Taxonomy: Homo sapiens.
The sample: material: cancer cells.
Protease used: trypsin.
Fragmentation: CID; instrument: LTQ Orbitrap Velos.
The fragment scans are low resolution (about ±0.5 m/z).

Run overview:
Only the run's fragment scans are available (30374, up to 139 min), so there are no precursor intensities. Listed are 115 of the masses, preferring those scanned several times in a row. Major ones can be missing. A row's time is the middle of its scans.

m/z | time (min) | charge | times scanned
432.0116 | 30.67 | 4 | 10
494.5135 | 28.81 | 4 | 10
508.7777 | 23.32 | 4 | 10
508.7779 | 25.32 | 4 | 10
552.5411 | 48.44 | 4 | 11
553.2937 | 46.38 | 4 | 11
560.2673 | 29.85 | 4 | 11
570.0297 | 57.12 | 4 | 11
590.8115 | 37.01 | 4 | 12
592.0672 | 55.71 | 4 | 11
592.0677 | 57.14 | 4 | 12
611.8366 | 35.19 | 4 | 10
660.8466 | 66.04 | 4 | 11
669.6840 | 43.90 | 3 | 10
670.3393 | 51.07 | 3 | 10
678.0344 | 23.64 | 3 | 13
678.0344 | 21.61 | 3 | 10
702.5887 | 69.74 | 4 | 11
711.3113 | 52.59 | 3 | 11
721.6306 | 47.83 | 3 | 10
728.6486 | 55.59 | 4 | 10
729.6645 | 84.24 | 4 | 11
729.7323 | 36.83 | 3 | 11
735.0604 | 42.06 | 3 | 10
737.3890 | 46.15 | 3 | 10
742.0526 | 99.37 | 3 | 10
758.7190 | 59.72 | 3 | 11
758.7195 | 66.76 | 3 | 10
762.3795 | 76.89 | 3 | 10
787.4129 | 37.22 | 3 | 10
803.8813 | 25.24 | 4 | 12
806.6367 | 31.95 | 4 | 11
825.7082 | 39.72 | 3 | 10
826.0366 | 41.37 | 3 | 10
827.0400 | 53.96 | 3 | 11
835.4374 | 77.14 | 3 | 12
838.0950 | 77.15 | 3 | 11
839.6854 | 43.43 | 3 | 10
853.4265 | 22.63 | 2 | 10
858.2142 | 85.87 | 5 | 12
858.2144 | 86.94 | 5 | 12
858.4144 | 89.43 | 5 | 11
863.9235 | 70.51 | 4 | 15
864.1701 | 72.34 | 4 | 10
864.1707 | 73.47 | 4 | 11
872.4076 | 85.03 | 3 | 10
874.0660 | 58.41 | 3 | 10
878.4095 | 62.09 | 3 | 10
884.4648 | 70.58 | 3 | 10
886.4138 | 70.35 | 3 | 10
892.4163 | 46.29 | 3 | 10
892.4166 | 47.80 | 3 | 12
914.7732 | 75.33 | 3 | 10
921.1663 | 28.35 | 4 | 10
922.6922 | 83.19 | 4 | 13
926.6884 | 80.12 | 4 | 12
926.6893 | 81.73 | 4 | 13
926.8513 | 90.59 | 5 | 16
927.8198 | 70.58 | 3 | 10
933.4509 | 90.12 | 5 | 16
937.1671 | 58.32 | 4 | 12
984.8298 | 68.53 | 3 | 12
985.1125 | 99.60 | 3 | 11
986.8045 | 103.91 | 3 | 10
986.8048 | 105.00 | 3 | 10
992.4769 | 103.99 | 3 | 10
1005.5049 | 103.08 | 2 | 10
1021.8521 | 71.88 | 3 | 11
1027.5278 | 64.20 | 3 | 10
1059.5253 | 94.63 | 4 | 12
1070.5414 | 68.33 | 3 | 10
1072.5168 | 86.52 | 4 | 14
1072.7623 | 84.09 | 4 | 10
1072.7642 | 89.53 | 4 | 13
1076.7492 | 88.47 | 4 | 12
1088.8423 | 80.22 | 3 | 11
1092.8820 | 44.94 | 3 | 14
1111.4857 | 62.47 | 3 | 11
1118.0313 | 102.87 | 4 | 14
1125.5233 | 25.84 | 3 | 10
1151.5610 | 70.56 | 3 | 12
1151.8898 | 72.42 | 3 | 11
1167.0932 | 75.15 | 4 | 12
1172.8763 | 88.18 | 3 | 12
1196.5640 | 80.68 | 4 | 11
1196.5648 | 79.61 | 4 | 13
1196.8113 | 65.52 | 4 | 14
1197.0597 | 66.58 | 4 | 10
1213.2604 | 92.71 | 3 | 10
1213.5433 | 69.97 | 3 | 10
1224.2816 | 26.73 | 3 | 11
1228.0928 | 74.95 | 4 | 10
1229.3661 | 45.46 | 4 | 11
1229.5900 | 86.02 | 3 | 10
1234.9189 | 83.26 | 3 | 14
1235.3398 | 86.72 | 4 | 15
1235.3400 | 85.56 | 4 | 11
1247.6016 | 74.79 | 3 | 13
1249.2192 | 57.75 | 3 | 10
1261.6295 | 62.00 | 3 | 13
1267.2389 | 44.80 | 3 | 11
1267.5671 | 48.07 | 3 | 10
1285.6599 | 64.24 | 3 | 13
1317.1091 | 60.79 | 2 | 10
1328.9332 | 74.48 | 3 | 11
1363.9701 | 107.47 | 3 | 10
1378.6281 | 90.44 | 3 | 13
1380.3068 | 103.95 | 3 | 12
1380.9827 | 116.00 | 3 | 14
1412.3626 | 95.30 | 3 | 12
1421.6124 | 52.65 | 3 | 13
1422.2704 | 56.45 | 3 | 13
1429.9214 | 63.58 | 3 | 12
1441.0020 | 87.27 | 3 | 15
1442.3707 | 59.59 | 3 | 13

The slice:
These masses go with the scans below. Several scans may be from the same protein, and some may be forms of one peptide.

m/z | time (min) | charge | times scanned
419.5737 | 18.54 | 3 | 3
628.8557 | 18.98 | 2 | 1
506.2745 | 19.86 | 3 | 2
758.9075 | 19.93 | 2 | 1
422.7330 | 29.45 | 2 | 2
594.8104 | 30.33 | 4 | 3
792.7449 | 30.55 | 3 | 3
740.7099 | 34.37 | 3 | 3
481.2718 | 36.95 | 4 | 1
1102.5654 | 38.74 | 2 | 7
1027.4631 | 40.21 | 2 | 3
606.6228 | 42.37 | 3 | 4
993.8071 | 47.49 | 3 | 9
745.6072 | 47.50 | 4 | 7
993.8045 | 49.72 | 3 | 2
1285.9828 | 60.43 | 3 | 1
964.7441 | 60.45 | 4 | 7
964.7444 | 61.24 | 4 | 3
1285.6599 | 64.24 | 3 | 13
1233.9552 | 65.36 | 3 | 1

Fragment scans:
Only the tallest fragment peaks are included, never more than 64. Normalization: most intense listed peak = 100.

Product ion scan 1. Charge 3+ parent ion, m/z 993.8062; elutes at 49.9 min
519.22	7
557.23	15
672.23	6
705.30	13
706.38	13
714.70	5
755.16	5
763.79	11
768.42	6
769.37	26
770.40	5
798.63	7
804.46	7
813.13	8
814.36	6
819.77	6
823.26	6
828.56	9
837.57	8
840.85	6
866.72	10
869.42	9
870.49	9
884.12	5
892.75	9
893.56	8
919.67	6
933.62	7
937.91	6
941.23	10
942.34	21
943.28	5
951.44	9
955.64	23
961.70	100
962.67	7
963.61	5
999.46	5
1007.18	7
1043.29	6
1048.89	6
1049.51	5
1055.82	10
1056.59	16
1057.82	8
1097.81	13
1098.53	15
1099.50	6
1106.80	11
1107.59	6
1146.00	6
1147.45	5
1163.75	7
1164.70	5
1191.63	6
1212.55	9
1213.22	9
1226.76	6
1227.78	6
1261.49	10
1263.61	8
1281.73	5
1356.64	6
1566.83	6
Annotated peaks: y5 at 557.23; y7 +PN at 768.42; y8 +T at 869.42; y11 +EVE at 1226.76; b15^2 at 813.13; b19^2 at 1055.82; b20^2 +T at 1106.80; b14-H3PO4^2 at 714.70; b16-H3PO4^2 at 828.56; b19-H3PO4^2 at 1007.18; b15-H3PO4^2 or b14^2 at 763.79; b17-H3PO4^2 or y24-H2O^3 at 892.75; b17^2 or b18-H3PO4^2 at 942.34
Suggested sequence: LGDS[Phospho]SGPALKRSFEVEEVETPNSTPPR - very low; or LGDSS[Phospho]GPALKRSFEVEEVETPNSTPPR - very low; or LGDSSGPALKRS[Phospho]FEVEEVETPNSTPPR - very low

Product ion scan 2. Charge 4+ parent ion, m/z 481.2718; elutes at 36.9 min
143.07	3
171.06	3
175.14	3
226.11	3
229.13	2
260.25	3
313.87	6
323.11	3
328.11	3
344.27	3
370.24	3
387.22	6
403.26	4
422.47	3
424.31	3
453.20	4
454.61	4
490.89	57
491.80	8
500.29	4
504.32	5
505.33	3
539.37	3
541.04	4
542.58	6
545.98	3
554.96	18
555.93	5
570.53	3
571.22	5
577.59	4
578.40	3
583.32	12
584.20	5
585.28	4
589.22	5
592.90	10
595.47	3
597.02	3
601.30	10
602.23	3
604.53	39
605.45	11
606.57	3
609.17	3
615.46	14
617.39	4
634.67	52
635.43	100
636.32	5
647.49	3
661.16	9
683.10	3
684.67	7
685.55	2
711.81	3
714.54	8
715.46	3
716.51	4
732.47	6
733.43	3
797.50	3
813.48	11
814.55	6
Annotated peaks: y1 +R at 175.14; y4 +AHR at 539.37; y8^2 at 490.89; y9^2 +K at 554.96; y10^2 +V at 604.53; y11^2 +I at 661.16; b3 +RTE at 387.22; b4 +I at 500.29; b5 +T at 601.30; b6 +I at 714.54; b7 +V at 813.48; b5+i at 602.23; b6+i at 715.46; b7+i at 814.55
Suggested sequence: RTEITIVKPQESAHRR at M+1 - medium

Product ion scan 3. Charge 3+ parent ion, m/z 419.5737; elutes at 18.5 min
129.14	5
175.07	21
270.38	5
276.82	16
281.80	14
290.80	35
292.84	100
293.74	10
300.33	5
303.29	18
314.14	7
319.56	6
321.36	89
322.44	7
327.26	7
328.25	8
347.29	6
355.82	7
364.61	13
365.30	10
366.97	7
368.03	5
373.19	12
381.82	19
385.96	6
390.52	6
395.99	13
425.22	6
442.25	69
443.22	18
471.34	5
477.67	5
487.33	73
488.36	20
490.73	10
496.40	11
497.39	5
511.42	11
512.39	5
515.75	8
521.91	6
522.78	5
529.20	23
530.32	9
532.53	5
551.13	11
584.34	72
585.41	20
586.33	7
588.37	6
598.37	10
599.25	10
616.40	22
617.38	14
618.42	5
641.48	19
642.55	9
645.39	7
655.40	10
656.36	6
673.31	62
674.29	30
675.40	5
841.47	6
Annotated peaks: y1 +R at 175.07; y2 +K at 303.29; y4 +AL at 487.33; y5 +P at 584.34; y5^2 at 292.84; y6 +G at 641.48; y6^2 at 321.36; y7^2 +S at 364.61; y11^2 at 551.13; b3 +RLG at 327.26; b4 +D at 442.25; b5 +S at 529.20; b6 +S at 616.40; b7 +G at 673.31; b9 +PA at 841.47; b10^2 +L at 477.67; b4-NH3 at 425.22; a1 at 129.14; b4+i at 443.22; y4+i at 488.36; b5+i at 530.32; y5+i at 585.41; y6+i at 642.55; b7+i at 674.29
Suggested sequence: RLGDSSGPALKR - high

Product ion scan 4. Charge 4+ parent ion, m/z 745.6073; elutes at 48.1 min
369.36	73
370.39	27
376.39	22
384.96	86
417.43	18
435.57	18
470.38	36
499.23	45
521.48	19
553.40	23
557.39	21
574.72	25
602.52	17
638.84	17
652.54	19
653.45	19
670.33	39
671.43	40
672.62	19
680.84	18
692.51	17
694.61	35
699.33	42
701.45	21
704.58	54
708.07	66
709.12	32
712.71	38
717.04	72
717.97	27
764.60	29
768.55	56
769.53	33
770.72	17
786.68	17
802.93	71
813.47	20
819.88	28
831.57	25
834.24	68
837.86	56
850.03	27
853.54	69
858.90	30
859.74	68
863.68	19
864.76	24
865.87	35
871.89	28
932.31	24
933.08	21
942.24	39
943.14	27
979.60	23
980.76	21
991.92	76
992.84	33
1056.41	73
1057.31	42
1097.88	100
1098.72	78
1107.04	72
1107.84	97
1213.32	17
Annotated peaks: y3 +PPR at 369.36; y4 +T at 470.38; y5 +S at 557.39; y6 +N at 671.43; y7 +P at 768.55; y8^2 +T at 435.57; b13^2 at 699.33; b17^2 at 942.24; b18^2 +V at 991.92; b19^2 +E at 1056.41; b19^3 at 704.58; y7^2 or b12-H3PO4^3 at 384.96; y6+i at 672.62; y7+i at 769.53
Suggested sequence: LGDS[Phospho]SGPALKRSFEVEEVETPNSTPPR - low; or LGDSS[Phospho]GPALKRSFEVEEVETPNSTPPR - low

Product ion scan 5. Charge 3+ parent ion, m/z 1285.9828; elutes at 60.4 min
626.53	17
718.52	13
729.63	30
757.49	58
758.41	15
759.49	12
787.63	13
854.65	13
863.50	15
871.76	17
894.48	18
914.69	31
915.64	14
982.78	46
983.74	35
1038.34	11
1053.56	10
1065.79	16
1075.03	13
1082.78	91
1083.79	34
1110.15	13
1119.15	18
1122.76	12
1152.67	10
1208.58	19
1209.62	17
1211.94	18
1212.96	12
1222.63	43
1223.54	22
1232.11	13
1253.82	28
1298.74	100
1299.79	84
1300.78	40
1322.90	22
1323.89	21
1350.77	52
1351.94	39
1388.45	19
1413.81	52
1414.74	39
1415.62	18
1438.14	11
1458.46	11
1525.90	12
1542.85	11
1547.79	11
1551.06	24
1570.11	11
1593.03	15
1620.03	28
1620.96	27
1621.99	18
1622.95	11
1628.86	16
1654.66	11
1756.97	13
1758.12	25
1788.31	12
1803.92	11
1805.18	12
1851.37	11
Annotated peaks: y6 at 718.52; y8 +PV at 914.69; y10 +PA at 1082.78; y11 +E at 1211.94; y12 +S at 1298.74; y13 +N[Deamidated] at 1413.81; y14 +E at 1542.85; y16 +TL at 1756.97; y21^2 at 1119.15; y24^2 +PTA at 1253.82; y28^2 at 1438.14; b5 at 626.53; b6 +M at 757.49; b7 +P at 854.65; b8 +K at 982.78; b12 at 1350.77; b15 +PTA at 1620.03; b17 +PS at 1803.92; b23^2 at 1222.63; b30^2 at 1570.11; y10-NH3 at 1065.79; y14-NH3 at 1525.90; a10 at 1122.76; b6+i at 758.41; y8+i at 915.64; b8+i at 983.74; y10+i at 1083.79; y11+i at 1212.96; y12+i at 1299.79; b12+i at 1351.94; y13+i at 1414.74; b15+i at 1620.96
Suggested sequence: RVEIQMPKPAEAPTAPSPAQTLEN[Deamidated]SEPAPVSQLQSR - medium

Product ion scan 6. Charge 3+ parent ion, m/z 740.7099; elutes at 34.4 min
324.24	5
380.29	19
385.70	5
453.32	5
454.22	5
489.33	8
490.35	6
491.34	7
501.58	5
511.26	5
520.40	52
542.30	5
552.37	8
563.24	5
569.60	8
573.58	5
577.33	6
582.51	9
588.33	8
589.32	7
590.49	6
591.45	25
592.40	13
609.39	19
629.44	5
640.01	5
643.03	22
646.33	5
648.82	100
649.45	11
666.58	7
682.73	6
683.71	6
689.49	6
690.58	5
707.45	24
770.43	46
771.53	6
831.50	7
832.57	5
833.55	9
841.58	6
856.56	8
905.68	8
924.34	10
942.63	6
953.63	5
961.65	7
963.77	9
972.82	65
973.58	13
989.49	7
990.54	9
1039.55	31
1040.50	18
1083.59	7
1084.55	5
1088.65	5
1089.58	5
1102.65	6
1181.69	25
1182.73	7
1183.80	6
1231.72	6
Annotated peaks: y8 at 770.43; y9 +A at 841.58; y10 +T at 942.63; y11 +P at 1039.55; y11^2 at 520.40; y19^2 at 924.34; y20^2 +P at 972.82; y20^3 at 648.82; b5 at 542.30; b6 +S at 629.44; b8 +KV at 856.56; b11 +PEV at 1181.69; b11^2 at 591.45; b12^2 +P at 640.01; y20-H2O^2 at 963.77; b4-H2O at 453.32; b11-H2O^2 at 582.51; y8+i at 771.53; y11+i at 1040.50; b11+i at 1182.73
Suggested sequence: M[Oxidation]EPPASKVPEVPTAPATDAAPK - high

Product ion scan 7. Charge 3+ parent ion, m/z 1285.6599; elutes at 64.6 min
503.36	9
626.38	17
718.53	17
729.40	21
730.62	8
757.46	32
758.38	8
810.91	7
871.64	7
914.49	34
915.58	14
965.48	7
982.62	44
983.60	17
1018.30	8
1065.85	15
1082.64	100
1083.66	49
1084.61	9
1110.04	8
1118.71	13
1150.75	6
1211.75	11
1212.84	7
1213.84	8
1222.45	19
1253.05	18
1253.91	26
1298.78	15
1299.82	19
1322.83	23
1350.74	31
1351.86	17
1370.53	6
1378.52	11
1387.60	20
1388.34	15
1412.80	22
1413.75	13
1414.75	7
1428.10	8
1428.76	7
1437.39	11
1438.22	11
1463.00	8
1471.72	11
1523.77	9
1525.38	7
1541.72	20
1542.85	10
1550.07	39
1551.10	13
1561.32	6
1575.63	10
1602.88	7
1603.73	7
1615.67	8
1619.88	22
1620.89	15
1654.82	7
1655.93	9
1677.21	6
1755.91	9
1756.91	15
Annotated peaks: y4 at 503.36; y6 +SQ at 718.53; y8 +PV at 914.49; y10 +PA at 1082.64; y11 +E at 1211.75; y12 +S at 1298.78; y13 +N at 1412.80; y14 +E at 1541.72; y15 +L at 1654.82; y16 +T at 1755.91; y21^2 at 1118.71; y24^2 +PTA at 1253.05; y28^2 at 1437.39; y30^2 +PK at 1550.07; y31^2 +M at 1615.67; b5 at 626.38; b6 +M at 757.46; b8 +PK at 982.62; b10 +PA at 1150.75; b12 +EA at 1350.74; b15 +PTA at 1619.88; b23^2 at 1222.45; b25^2 +NS at 1322.83; b26^2 +E at 1387.60; b28^2 +PA at 1471.72; b32^2 at 1677.21; y14-H2O at 1523.77; b8-NH3 at 965.48; b15-NH3 at 1602.88; a6 at 729.40; b6+i at 758.38; y8+i at 915.58; b8+i at 983.60; y10+i at 1083.66; y11+i at 1212.84; b12+i at 1351.86; y13+i at 1413.75; y14+i at 1542.85; b15-NH3+i at 1603.73; b15+i at 1620.89
Suggested sequence: RVEIQMPKPAEAPTAPSPAQTLENSEPAPVSQLQSR - fairly high

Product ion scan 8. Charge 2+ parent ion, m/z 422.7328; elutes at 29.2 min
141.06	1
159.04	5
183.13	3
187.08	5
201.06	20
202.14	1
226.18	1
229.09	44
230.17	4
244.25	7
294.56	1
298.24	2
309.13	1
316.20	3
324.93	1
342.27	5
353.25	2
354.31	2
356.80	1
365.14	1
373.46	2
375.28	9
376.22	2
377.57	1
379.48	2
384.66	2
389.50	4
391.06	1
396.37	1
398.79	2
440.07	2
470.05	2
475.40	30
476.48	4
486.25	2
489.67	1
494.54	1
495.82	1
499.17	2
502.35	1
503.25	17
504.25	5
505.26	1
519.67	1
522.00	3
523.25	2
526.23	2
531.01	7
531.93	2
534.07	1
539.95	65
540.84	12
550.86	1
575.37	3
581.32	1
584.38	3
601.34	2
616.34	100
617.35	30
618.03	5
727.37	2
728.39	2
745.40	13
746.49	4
Annotated peaks: y2 +PK at 244.25; y3 +M at 375.28; y4 +Q at 503.25; y5 +I at 616.34; y6 +E at 745.40; b2 +VE at 229.09; b3 +I at 342.27; b5 +QM at 601.34; y4-NH3 at 486.25; y6-H2O at 727.37; b5-NH3 at 584.38; a2 at 201.06; y3+i at 376.22; y4+i at 504.25; y5+i at 617.35; y6+i at 746.49
Suggested sequence: VEIQMPK - high

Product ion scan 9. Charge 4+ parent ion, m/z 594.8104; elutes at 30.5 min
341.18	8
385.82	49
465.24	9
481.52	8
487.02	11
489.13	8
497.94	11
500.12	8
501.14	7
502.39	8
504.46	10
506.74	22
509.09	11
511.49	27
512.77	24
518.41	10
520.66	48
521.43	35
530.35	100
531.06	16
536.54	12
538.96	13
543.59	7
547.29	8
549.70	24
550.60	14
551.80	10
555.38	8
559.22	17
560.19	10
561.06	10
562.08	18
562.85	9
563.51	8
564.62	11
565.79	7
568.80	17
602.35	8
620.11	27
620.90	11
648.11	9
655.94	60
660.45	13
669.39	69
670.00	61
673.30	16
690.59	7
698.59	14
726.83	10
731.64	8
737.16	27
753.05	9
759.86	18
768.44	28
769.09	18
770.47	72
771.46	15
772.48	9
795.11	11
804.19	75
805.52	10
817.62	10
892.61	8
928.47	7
Compared with scan 6, this peptide measures about 156.10 Da heavier. Recurring here: scan 6's y8 and y11^2. Moved by the same mass, divided by the ion's charge: that scan's b11^2 to 669.39 (b12^2 here).
Annotated peaks: y6 at 602.35; y7 +A at 673.30; y8 +P at 770.47; y8^2 at 385.82; y11^2 +PTA at 520.66; b4 at 530.35; b10^2 at 555.38; b11^2 +E at 620.11; b12^2 +V at 669.39; b15^2 +PTA at 804.19; b14^2 or b7-NH3 at 768.44; y8+i at 771.46
Suggested sequence: RM[Oxidation]EPPASKVPEVPTAPATDAAPK - high

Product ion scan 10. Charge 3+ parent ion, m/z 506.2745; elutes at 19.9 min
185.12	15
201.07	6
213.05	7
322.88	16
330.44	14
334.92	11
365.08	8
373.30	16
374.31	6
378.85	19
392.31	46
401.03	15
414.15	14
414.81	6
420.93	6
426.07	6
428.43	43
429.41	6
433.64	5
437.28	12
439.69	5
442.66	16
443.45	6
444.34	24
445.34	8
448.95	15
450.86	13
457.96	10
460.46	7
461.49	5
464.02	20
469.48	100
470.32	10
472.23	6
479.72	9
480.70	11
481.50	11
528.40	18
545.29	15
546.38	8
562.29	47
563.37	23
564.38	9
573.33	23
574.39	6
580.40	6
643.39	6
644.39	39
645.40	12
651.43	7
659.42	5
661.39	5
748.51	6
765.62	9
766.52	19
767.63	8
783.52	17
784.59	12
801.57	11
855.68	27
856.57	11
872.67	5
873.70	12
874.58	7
Annotated peaks: y3 +TPR at 373.30; y4 +A at 444.34; y5 +E at 573.33; y6 +A at 644.39; y6^2 at 322.88; y8^2 +PV at 420.93; y9^2 +P at 469.48; b5 at 580.40; b8 +PPV at 873.70; b8^2 at 437.28; b5-H2O at 562.29; b6-H2O at 659.42; b7-H2O^2 at 378.85; b8-H2O^2 at 428.43; b10-H2O^2 at 528.40; y3+i at 374.31; y4+i at 445.34; b5-H2O+i at 563.37; y5+i at 574.39; y6+i at 645.40; b8+i at 874.58
Suggested sequence: EPKPQPPVAEATPR - high

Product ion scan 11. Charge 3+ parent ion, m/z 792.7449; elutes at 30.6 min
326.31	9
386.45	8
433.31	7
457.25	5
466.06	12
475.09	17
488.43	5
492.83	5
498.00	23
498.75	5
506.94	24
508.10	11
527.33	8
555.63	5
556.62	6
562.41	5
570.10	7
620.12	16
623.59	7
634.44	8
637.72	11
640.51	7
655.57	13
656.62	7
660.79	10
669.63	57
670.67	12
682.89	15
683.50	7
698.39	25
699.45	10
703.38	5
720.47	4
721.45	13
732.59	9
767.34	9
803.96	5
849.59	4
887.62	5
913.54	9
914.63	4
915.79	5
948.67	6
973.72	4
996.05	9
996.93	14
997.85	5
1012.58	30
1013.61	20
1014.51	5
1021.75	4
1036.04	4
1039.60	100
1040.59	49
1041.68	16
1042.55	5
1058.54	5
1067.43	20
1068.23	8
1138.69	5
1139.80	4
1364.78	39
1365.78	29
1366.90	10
The same neutral mass as scan 9, at another charge and at about the same time. Shared peaks include scan 9's b11^2, b12^2 and b15^2.
Annotated peaks: y4 at 386.45; y11 at 1039.60; y12 +V at 1138.69; y12^2 at 570.10; y13^2 +E at 634.44; y14 +P at 1364.78; y14^2 at 682.89; y15^2 +V at 732.59; b3 +RM[Oxidation]E at 433.31; b6 +PPA at 698.39; b8 +SK at 913.54; b8^2 at 457.25; b9 +V at 1012.58; b11^2 +PE at 620.12; b12^2 +V at 669.63; b15^2 +PTA at 803.96; b19^2 at 996.05; b21^2 +AA at 1067.43; b7-H2O at 767.34; b12-H2O^2 or b12-NH3^2 at 660.79; b6+i at 699.45; b8+i at 914.63; b9+i at 1013.61; y11+i at 1040.59; y12+i at 1139.80; y14+i at 1365.78
Suggested sequence: RM[Oxidation]EPPASKVPEVPTAPATDAAPK - high

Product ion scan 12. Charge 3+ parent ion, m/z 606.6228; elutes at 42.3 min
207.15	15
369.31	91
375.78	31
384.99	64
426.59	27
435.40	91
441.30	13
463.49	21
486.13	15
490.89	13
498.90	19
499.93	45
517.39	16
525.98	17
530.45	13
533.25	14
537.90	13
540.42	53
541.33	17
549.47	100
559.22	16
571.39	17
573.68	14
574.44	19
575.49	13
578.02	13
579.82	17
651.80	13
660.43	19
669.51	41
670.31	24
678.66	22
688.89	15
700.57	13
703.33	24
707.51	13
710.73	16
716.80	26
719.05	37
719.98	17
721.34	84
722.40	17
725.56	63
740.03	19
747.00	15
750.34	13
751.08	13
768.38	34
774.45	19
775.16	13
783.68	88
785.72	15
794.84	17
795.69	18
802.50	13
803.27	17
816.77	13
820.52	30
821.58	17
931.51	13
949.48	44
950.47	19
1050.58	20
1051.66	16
Annotated peaks: y3 +PPR at 369.31; y7 at 768.38; y7^2 at 384.99; y8^2 +T at 435.40; y9^2 +E at 499.93; y10^2 +V at 549.47; y12^2 +EE at 678.66; b6 at 721.34; b7 +V at 820.52; b8 +E at 949.48; b9 +T at 1050.58; b9^2 at 525.98; b10^2 +P at 574.44; b13^2 +NST at 725.56; b6-H2O at 703.33; b8-H2O at 931.51; a2 at 207.15; b6+i at 722.40; b7+i at 821.58; b8+i at 950.47; b9+i at 1051.66
Suggested sequence: SFEVEEVETPNSTPPR - fairly high

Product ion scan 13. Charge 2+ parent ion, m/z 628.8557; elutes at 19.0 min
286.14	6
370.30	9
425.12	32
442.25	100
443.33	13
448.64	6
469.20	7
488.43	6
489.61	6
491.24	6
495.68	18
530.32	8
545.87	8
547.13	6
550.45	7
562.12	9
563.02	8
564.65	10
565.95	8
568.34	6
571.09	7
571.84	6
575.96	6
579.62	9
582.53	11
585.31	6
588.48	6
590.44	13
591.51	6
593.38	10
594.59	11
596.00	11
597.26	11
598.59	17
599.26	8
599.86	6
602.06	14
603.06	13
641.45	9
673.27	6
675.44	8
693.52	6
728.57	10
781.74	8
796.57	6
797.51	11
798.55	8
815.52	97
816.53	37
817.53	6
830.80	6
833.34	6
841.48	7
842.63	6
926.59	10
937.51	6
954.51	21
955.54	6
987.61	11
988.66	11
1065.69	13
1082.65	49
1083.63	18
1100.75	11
The same neutral mass as scan 3, at another charge and at about the same time. The peaks in common include scan 3's b4, b7, b9 and y6.
Annotated peaks: y6 at 641.45; y7 +S at 728.57; y8 +S at 815.52; y10 +GD at 987.61; y11 +L at 1100.75; b4 at 442.25; b7 +SSG at 673.27; b9 +PA at 841.48; b10 +L at 954.51; b11 +K at 1082.65; y2-NH3 at 286.14; y8-H2O at 797.51; b4-NH3 at 425.12; b6-NH3 at 599.26; b10-NH3 at 937.51; b11-NH3 at 1065.69; a10 at 926.59; b4+i at 443.33; y8+i at 816.53; b10+i at 955.54
Suggested sequence: RLGDSSGPALKR - high

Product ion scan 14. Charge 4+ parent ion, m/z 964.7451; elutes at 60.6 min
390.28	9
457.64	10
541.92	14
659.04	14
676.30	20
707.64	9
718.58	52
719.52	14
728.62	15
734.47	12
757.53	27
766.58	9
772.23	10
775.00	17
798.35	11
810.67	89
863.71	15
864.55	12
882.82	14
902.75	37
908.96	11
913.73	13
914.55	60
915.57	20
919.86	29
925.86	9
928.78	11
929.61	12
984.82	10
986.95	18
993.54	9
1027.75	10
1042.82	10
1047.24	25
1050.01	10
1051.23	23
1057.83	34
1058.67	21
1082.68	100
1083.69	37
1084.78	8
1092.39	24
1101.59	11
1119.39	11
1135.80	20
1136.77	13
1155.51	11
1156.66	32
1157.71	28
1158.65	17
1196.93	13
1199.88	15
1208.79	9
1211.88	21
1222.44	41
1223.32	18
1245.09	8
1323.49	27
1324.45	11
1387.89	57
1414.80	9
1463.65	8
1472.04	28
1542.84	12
Annotated peaks: y3 +QSR at 390.28; y6 +SQL at 718.58; y8 +PV at 914.55; y10 +PA at 1082.68; y10^2 at 541.92; y11 +E at 1211.88; y21^2 at 1119.39; b6 at 757.53; b12^2 at 676.30; b14^2 +PT at 775.00; b15^2 +A at 810.67; b17^2 +PS at 902.75; b19^2 +PA at 986.95; b20^2 +Q[Deamidated] at 1051.23; b21^2 +T at 1101.59; b25^2 at 1323.49; b25^3 at 882.82; b26^2 +E at 1387.89; b26^3 at 925.86; b28^2 +PA at 1472.04; b30^3 +PV at 1047.24; b33^3 +SQL at 1156.66; b23^2 or b35-H2O^3 at 1222.44; y6+i at 719.52; y8+i at 915.57; y10+i at 1083.69
Suggested sequence: RVEIQMPKPAEAPTAPSPAQ[Deamidated]TLENSEPAPVSQLQSR - very low; or RVEIQ[Deamidated]MPKPAEAPTAPSPAQTLENSEPAPVSQLQSR - very low; or RVEIQMPKPAEAPTAPSPAQTLEN[Deamidated]SEPAPVSQLQSR - very low

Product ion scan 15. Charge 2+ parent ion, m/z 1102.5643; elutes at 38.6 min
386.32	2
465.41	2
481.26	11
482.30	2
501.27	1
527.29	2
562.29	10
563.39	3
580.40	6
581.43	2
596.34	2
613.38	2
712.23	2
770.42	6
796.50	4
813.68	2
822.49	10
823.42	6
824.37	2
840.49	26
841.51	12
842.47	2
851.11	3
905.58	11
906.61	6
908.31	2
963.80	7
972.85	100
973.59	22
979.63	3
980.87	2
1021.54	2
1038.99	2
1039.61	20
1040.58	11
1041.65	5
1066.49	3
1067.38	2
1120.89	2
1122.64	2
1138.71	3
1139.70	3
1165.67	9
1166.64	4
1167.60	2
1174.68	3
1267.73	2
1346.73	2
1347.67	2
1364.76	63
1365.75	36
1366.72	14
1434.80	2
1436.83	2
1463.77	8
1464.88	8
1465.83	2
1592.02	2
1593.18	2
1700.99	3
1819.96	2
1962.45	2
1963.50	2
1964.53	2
Relative to scan 6, this peptide measures about 15.99 Da lighter. Recurring here: scan 6's y8, y9, y11 and y20^2. Shifted by that mass: that scan's b6 to 613.38, b8 to 840.49, b11 to 1165.67.
Annotated peaks: y4 at 386.32; y5 +D at 501.27; y8 +PAT at 770.42; y9 +A at 841.51; y11 +PT at 1039.61; y12 +V at 1138.71; y13 +E at 1267.73; y14 +P at 1364.76; y15 +V at 1463.77; y16^2 +K at 796.50; y20^2 at 972.85; b6 at 613.38; b8 +KV at 840.49; b10 +PE at 1066.49; b11 +V at 1165.67; b14 +PTA at 1434.80; y11-H2O at 1021.54; b8-H2O at 822.49; y9+i at 842.47; y11+i at 1040.58; b10+i at 1067.38; b11+i at 1166.64; y14+i at 1365.75; y15+i at 1464.88
Suggested sequence: MEPPASKVPEVPTAPATDAAPK - high

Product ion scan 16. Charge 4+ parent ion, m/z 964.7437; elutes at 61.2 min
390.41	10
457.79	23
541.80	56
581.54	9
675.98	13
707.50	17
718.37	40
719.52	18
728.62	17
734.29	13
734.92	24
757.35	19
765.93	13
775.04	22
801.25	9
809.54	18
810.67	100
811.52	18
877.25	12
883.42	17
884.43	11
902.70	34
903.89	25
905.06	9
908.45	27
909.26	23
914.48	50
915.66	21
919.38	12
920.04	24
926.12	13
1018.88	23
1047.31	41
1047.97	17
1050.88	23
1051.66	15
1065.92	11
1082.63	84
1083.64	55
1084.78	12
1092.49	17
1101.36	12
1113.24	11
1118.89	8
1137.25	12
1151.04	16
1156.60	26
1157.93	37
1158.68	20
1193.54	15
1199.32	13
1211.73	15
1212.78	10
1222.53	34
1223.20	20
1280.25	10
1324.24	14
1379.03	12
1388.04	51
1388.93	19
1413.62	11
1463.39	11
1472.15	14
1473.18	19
Annotated peaks: y3 +QSR at 390.41; y6 +SQL at 718.37; y8 +PV at 914.48; y8^2 at 457.79; y10 +PA at 1082.63; y10^2 at 541.80; y11 +E at 1211.73; b6 at 757.35; b12^2 at 675.98; b14^2 +PT at 775.04; b15^2 +A at 810.67; b17^2 +PS at 902.70; b20^2 +PAQ[Deamidated] at 1050.88; b21^3 +T at 734.92; b23^2 +LE at 1222.53; b26^2 +NSE at 1388.04; b28^2 +PA at 1472.15; b30^3 +PV at 1047.31; y21^2 or b32^3 at 1118.89; b22^2 or y33^3 at 1157.93; y6+i at 719.52; y8+i at 915.66; y10+i at 1083.64; y11+i at 1212.78
Suggested sequence: RVEIQMPKPAEAPTAPSPAQ[Deamidated]TLENSEPAPVSQLQSR - low; or RVEIQMPKPAEAPTAPSPAQTLEN[Deamidated]SEPAPVSQLQSR - very low

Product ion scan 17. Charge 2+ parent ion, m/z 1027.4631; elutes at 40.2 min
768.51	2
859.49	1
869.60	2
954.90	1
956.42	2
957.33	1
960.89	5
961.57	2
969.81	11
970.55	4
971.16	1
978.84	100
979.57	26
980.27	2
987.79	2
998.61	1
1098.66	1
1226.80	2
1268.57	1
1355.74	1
Annotated peaks: y7 at 768.51; y8 +T at 869.60; b7-H3PO4 at 859.49; prec-H3PO4^2 at 978.84
Suggested sequence: RS[Phospho]FEVEEVETPNSTPPR - medium

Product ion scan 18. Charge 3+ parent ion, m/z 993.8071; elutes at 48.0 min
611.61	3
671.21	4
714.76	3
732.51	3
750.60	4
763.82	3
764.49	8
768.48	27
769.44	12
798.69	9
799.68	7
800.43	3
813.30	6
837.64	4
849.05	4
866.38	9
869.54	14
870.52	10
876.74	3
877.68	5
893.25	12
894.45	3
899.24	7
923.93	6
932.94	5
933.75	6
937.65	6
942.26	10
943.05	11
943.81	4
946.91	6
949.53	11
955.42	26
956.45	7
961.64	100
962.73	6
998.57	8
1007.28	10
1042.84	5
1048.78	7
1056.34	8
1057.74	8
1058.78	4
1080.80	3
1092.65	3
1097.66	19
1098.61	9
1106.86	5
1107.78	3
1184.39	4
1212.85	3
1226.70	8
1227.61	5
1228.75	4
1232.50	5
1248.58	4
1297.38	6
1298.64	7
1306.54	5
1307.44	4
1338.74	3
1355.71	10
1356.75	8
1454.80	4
Annotated peaks: y7 at 768.48; y8 +T at 869.54; y9 +E at 998.57; y10 +V at 1097.66; y11 +E at 1226.70; y12 +E at 1355.71; y13 +V at 1454.80; y16^2 +S[Phospho]FE at 949.53; b16^2 at 877.68; b17^2 +E at 942.26; b17-H3PO4^2 at 893.25; b19-H3PO4^2 at 1007.28; b20-H3PO4^2 at 1057.74; y15^2 or y24-H3PO4^3 at 866.38; prec-H3PO4^3 at 961.64; y7+i at 769.44; y8+i at 870.52; y10+i at 1098.61; y11+i at 1227.61; y12+i at 1356.75
Suggested sequence: LGDSSGPALKRS[Phospho]FEVEEVETPNSTPPR - low; or LGDS[Phospho]SGPALKRSFEVEEVETPNSTPPR - very low; or LGDSS[Phospho]GPALKRSFEVEEVETPNSTPPR - very low

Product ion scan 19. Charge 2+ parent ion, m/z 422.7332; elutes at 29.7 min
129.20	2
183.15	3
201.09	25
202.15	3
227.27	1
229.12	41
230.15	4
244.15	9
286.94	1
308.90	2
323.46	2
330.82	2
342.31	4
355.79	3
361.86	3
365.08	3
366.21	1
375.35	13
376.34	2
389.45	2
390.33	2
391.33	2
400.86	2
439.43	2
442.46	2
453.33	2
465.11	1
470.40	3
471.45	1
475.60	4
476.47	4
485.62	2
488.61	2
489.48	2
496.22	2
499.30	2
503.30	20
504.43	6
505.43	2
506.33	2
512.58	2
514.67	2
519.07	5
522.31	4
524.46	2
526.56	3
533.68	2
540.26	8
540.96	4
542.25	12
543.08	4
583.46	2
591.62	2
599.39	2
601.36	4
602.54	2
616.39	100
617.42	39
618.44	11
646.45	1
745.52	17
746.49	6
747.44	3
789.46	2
Same precursor as scan 8. Shared peaks include that scan's b2, b3, b5, y2, y3, y4, y5 and y6.
Annotated peaks: y2 +PK at 244.15; y3 +M at 375.35; y4 +Q at 503.30; y5 +I at 616.39; y5^2 at 308.90; y6 +E at 745.52; b2 +VE at 229.12; b3 +I at 342.31; b4 +Q at 470.40; b5 +M at 601.36; y5-NH3 at 599.39; a2 at 201.09; y3+i at 376.34; y4+i at 504.43; b5+i at 602.54; y5+i at 617.42; y6+i at 746.49
Suggested sequence: VEIQMPK - high

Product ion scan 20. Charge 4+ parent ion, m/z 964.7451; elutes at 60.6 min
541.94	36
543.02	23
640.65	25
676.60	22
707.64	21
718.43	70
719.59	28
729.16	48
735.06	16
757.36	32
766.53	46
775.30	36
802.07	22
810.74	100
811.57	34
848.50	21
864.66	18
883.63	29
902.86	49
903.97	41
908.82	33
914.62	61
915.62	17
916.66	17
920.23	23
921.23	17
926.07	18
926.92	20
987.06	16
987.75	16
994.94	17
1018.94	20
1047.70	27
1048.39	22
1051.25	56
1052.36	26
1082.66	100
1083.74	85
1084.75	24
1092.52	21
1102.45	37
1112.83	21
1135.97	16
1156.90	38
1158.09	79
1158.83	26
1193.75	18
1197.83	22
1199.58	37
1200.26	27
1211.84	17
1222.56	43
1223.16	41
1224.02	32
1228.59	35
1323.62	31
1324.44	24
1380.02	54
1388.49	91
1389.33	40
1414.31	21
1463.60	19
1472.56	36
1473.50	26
Annotated peaks: y6 at 718.43; y8 +PV at 914.62; y10 +PA at 1082.66; y10^2 at 541.94; y11 +E at 1211.84; b12^2 at 676.60; b19^2 at 987.06; b20^2 +Q at 1051.25; b21^3 +T at 735.06; b23^2 +LE at 1222.56; b25^2 +NS at 1323.62; y11-H2O at 1193.75; b22^2 or y33^3 at 1158.09; y6+i at 719.59; y8+i at 915.62; y10+i at 1083.74
Suggested sequence: RVEIQ[Deamidated]MPKPAEAPTAPSPAQTLENSEPAPVSQLQSR - low

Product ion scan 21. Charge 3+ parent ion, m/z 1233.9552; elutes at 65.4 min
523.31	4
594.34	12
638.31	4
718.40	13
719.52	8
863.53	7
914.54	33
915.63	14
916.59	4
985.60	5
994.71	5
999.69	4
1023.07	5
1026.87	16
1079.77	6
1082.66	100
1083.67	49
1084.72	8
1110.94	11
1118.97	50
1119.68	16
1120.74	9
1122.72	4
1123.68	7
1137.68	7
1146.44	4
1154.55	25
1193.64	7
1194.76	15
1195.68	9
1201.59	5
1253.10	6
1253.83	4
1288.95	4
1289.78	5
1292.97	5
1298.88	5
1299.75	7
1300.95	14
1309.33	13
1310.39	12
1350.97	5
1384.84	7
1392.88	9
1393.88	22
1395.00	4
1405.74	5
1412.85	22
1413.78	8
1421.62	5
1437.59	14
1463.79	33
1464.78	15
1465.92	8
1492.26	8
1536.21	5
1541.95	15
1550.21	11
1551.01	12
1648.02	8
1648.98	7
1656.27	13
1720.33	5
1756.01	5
Relative to scan 7, the neutral mass is about 155.11 Da lighter. Recurring here: that scan's y6, y8, y10, y13, y16, y21^2, y28^2 and y30^2. Moved by the same mass, divided by the ion's charge: scan 7's b28^2 to 1393.88 (b27^2 here).
Annotated peaks: y6 at 718.40; y8 +PV at 914.54; y9 +A at 985.60; y10 +P at 1082.66; y13 +NSE at 1412.85; y16 +TLE at 1756.01; y19^2 +PAQ[Deamidated] at 1026.87; y21^2 +PS at 1118.97; y22^2 +A at 1154.55; y24^2 +PT at 1253.83; y28^2 at 1437.59; y30^2 +PK at 1550.21; b9 at 994.71; b10 +E at 1123.68; b11 +A at 1194.76; b13 +PT at 1392.88; b14 +A at 1463.79; b16 +PS at 1648.02; b23^2 at 1201.59; b27^2 at 1393.88; b32^2 at 1656.27; y11-H2O at 1193.64; b25-H2O^2 at 1300.95; b27-H2O^2 at 1384.84; y14 or y30-NH3^2 at 1541.95; y8+i at 915.63; y10+i at 1083.67; b11+i at 1195.68; y13+i at 1413.78; b14+i at 1464.78; b16+i at 1648.98
Suggested sequence: VEIQMPKPAEAPTAPSPAQ[Deamidated]TLENSEPAPVSQLQSR - medium; or VEIQMPKPAEAPTAPSPAQTLEN[Deamidated]SEPAPVSQLQSR - very low

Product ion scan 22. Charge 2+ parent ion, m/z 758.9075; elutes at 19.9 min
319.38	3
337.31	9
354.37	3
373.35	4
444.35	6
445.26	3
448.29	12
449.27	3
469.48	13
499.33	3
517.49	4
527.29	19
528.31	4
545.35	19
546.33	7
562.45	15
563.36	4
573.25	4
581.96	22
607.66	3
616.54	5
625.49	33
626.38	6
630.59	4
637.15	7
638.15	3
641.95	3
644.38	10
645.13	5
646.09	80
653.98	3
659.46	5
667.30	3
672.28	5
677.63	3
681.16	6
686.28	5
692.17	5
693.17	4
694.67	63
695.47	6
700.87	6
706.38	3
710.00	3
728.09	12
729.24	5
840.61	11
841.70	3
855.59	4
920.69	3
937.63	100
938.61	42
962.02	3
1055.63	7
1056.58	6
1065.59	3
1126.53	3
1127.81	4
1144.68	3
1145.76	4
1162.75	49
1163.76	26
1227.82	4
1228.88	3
The same neutral mass as scan 10, at another charge and at about the same time. The peaks in common include scan 10's y3, y4, y6 and y9^2.
Annotated peaks: y3 +TPR at 373.35; y4 +A at 444.35; y6 +AE at 644.38; y8 +PV at 840.61; y9 +P at 937.63; y9^2 at 469.48; y10 +Q at 1065.59; y11 +P at 1162.75; y11^2 at 581.96; y12^2 +K at 646.09; y13^2 +P at 694.67; b6 at 677.63; y11-NH3 at 1145.76; b3-H2O at 337.31; b5-H2O at 562.45; b6-H2O at 659.46; b8-H2O at 855.59; b10-H2O at 1055.63; b11-NH3 at 1127.81; b12-H2O at 1227.82; y8+i at 841.70; y9+i at 938.61; y11+i at 1163.76; b12-H2O+i at 1228.88
Suggested sequence: EPKPQPPVAEATPR - high

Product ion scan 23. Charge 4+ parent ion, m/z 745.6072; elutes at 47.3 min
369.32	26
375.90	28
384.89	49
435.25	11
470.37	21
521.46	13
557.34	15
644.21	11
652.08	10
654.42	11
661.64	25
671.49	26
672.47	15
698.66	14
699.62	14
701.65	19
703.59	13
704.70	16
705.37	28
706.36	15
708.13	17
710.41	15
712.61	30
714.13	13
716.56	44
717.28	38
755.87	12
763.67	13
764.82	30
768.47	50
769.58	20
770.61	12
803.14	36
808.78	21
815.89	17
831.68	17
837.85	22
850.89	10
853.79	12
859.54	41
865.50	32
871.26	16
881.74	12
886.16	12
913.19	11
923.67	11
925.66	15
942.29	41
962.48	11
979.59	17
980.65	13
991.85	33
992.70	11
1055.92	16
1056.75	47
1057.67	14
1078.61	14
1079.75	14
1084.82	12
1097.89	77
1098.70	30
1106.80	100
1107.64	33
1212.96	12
Annotated peaks: y3 +PPR at 369.32; y4 +T at 470.37; y5 +S at 557.34; y6 +N at 671.49; y7 +P at 768.47; b14^2 at 763.67; b17^2 +VEE at 942.29; b18^2 +V at 991.85; b20^2 +ET at 1106.80; y6-NH3 at 654.42; y7^2 or b12-H3PO4^3 at 384.89; y7+i at 769.58
Suggested sequence: LGDSS[Phospho]GPALKRSFEVEEVETPNSTPPR - low; or LGDS[Phospho]SGPALKRSFEVEEVETPNSTPPR - low

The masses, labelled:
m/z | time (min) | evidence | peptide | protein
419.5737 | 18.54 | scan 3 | RLGDSSGPALKR | SEPTIN9
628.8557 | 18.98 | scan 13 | RLGDSSGPALKR | SEPTIN9
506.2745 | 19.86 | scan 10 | EPKPQPPVAEATPR | SEPTIN9
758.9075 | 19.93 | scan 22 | EPKPQPPVAEATPR | SEPTIN9
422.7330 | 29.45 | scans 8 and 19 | VEIQMPK | SEPTIN9
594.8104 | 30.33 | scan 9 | RM[Oxidation]EPPASKVPEVPTAPATDAAPK | SEPTIN9
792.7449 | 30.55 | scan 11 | RM[Oxidation]EPPASKVPEVPTAPATDAAPK | SEPTIN9
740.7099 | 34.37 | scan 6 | M[Oxidation]EPPASKVPEVPTAPATDAAPK | SEPTIN9
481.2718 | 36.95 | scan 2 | RTEITIVKPQESAHRR at M+1 (uncertain) | SEPTIN9, if the peptide is right
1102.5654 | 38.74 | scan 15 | MEPPASKVPEVPTAPATDAAPK | SEPTIN9
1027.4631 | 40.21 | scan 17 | RS[Phospho]FEVEEVETPNSTPPR (uncertain) | SEPTIN9, if the peptide is right
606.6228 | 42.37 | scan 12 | SFEVEEVETPNSTPPR | SEPTIN9
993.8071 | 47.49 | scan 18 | LGDSSGPALKRS[Phospho]FEVEEVETPNSTPPR (site uncertain) | SEPTIN9
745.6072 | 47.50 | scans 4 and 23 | LGDS[Phospho]SGPALKRSFEVEEVETPNSTPPR (site uncertain) | SEPTIN9
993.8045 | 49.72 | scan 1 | LGDS[Phospho]SGPALKRSFEVEEVETPNSTPPR (site uncertain) | SEPTIN9
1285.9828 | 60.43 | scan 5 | RVEIQMPKPAEAPTAPSPAQTLEN[Deamidated]SEPAPVSQLQSR (uncertain) | SEPTIN9, if the peptide is right
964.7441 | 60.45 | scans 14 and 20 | RVEIQ[Deamidated]MPKPAEAPTAPSPAQTLENSEPAPVSQLQSR (only a guess) | SEPTIN9, if the peptide is right
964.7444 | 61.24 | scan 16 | RVEIQMPKPAEAPTAPSPAQ[Deamidated]TLENSEPAPVSQLQSR (only a guess) | SEPTIN9, if the peptide is right
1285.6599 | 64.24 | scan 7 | RVEIQMPKPAEAPTAPSPAQTLENSEPAPVSQLQSR | SEPTIN9
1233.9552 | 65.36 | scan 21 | VEIQMPKPAEAPTAPSPAQ[Deamidated]TLENSEPAPVSQLQSR (site uncertain) | SEPTIN9

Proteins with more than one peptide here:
- Scans 1, 3, 4, 6, 7, 8, 9, 10, 11, 12, 13, 15, 18, 19, 21, 22 and 23: 9 peptides of Septin-9 (SEPTIN9, Q9UHD8). These scans cover residues 18-45, 164-222 and 224-237 of its 586 residues. Scans 2, 5, 14, 16, 17 and 20 may belong here too.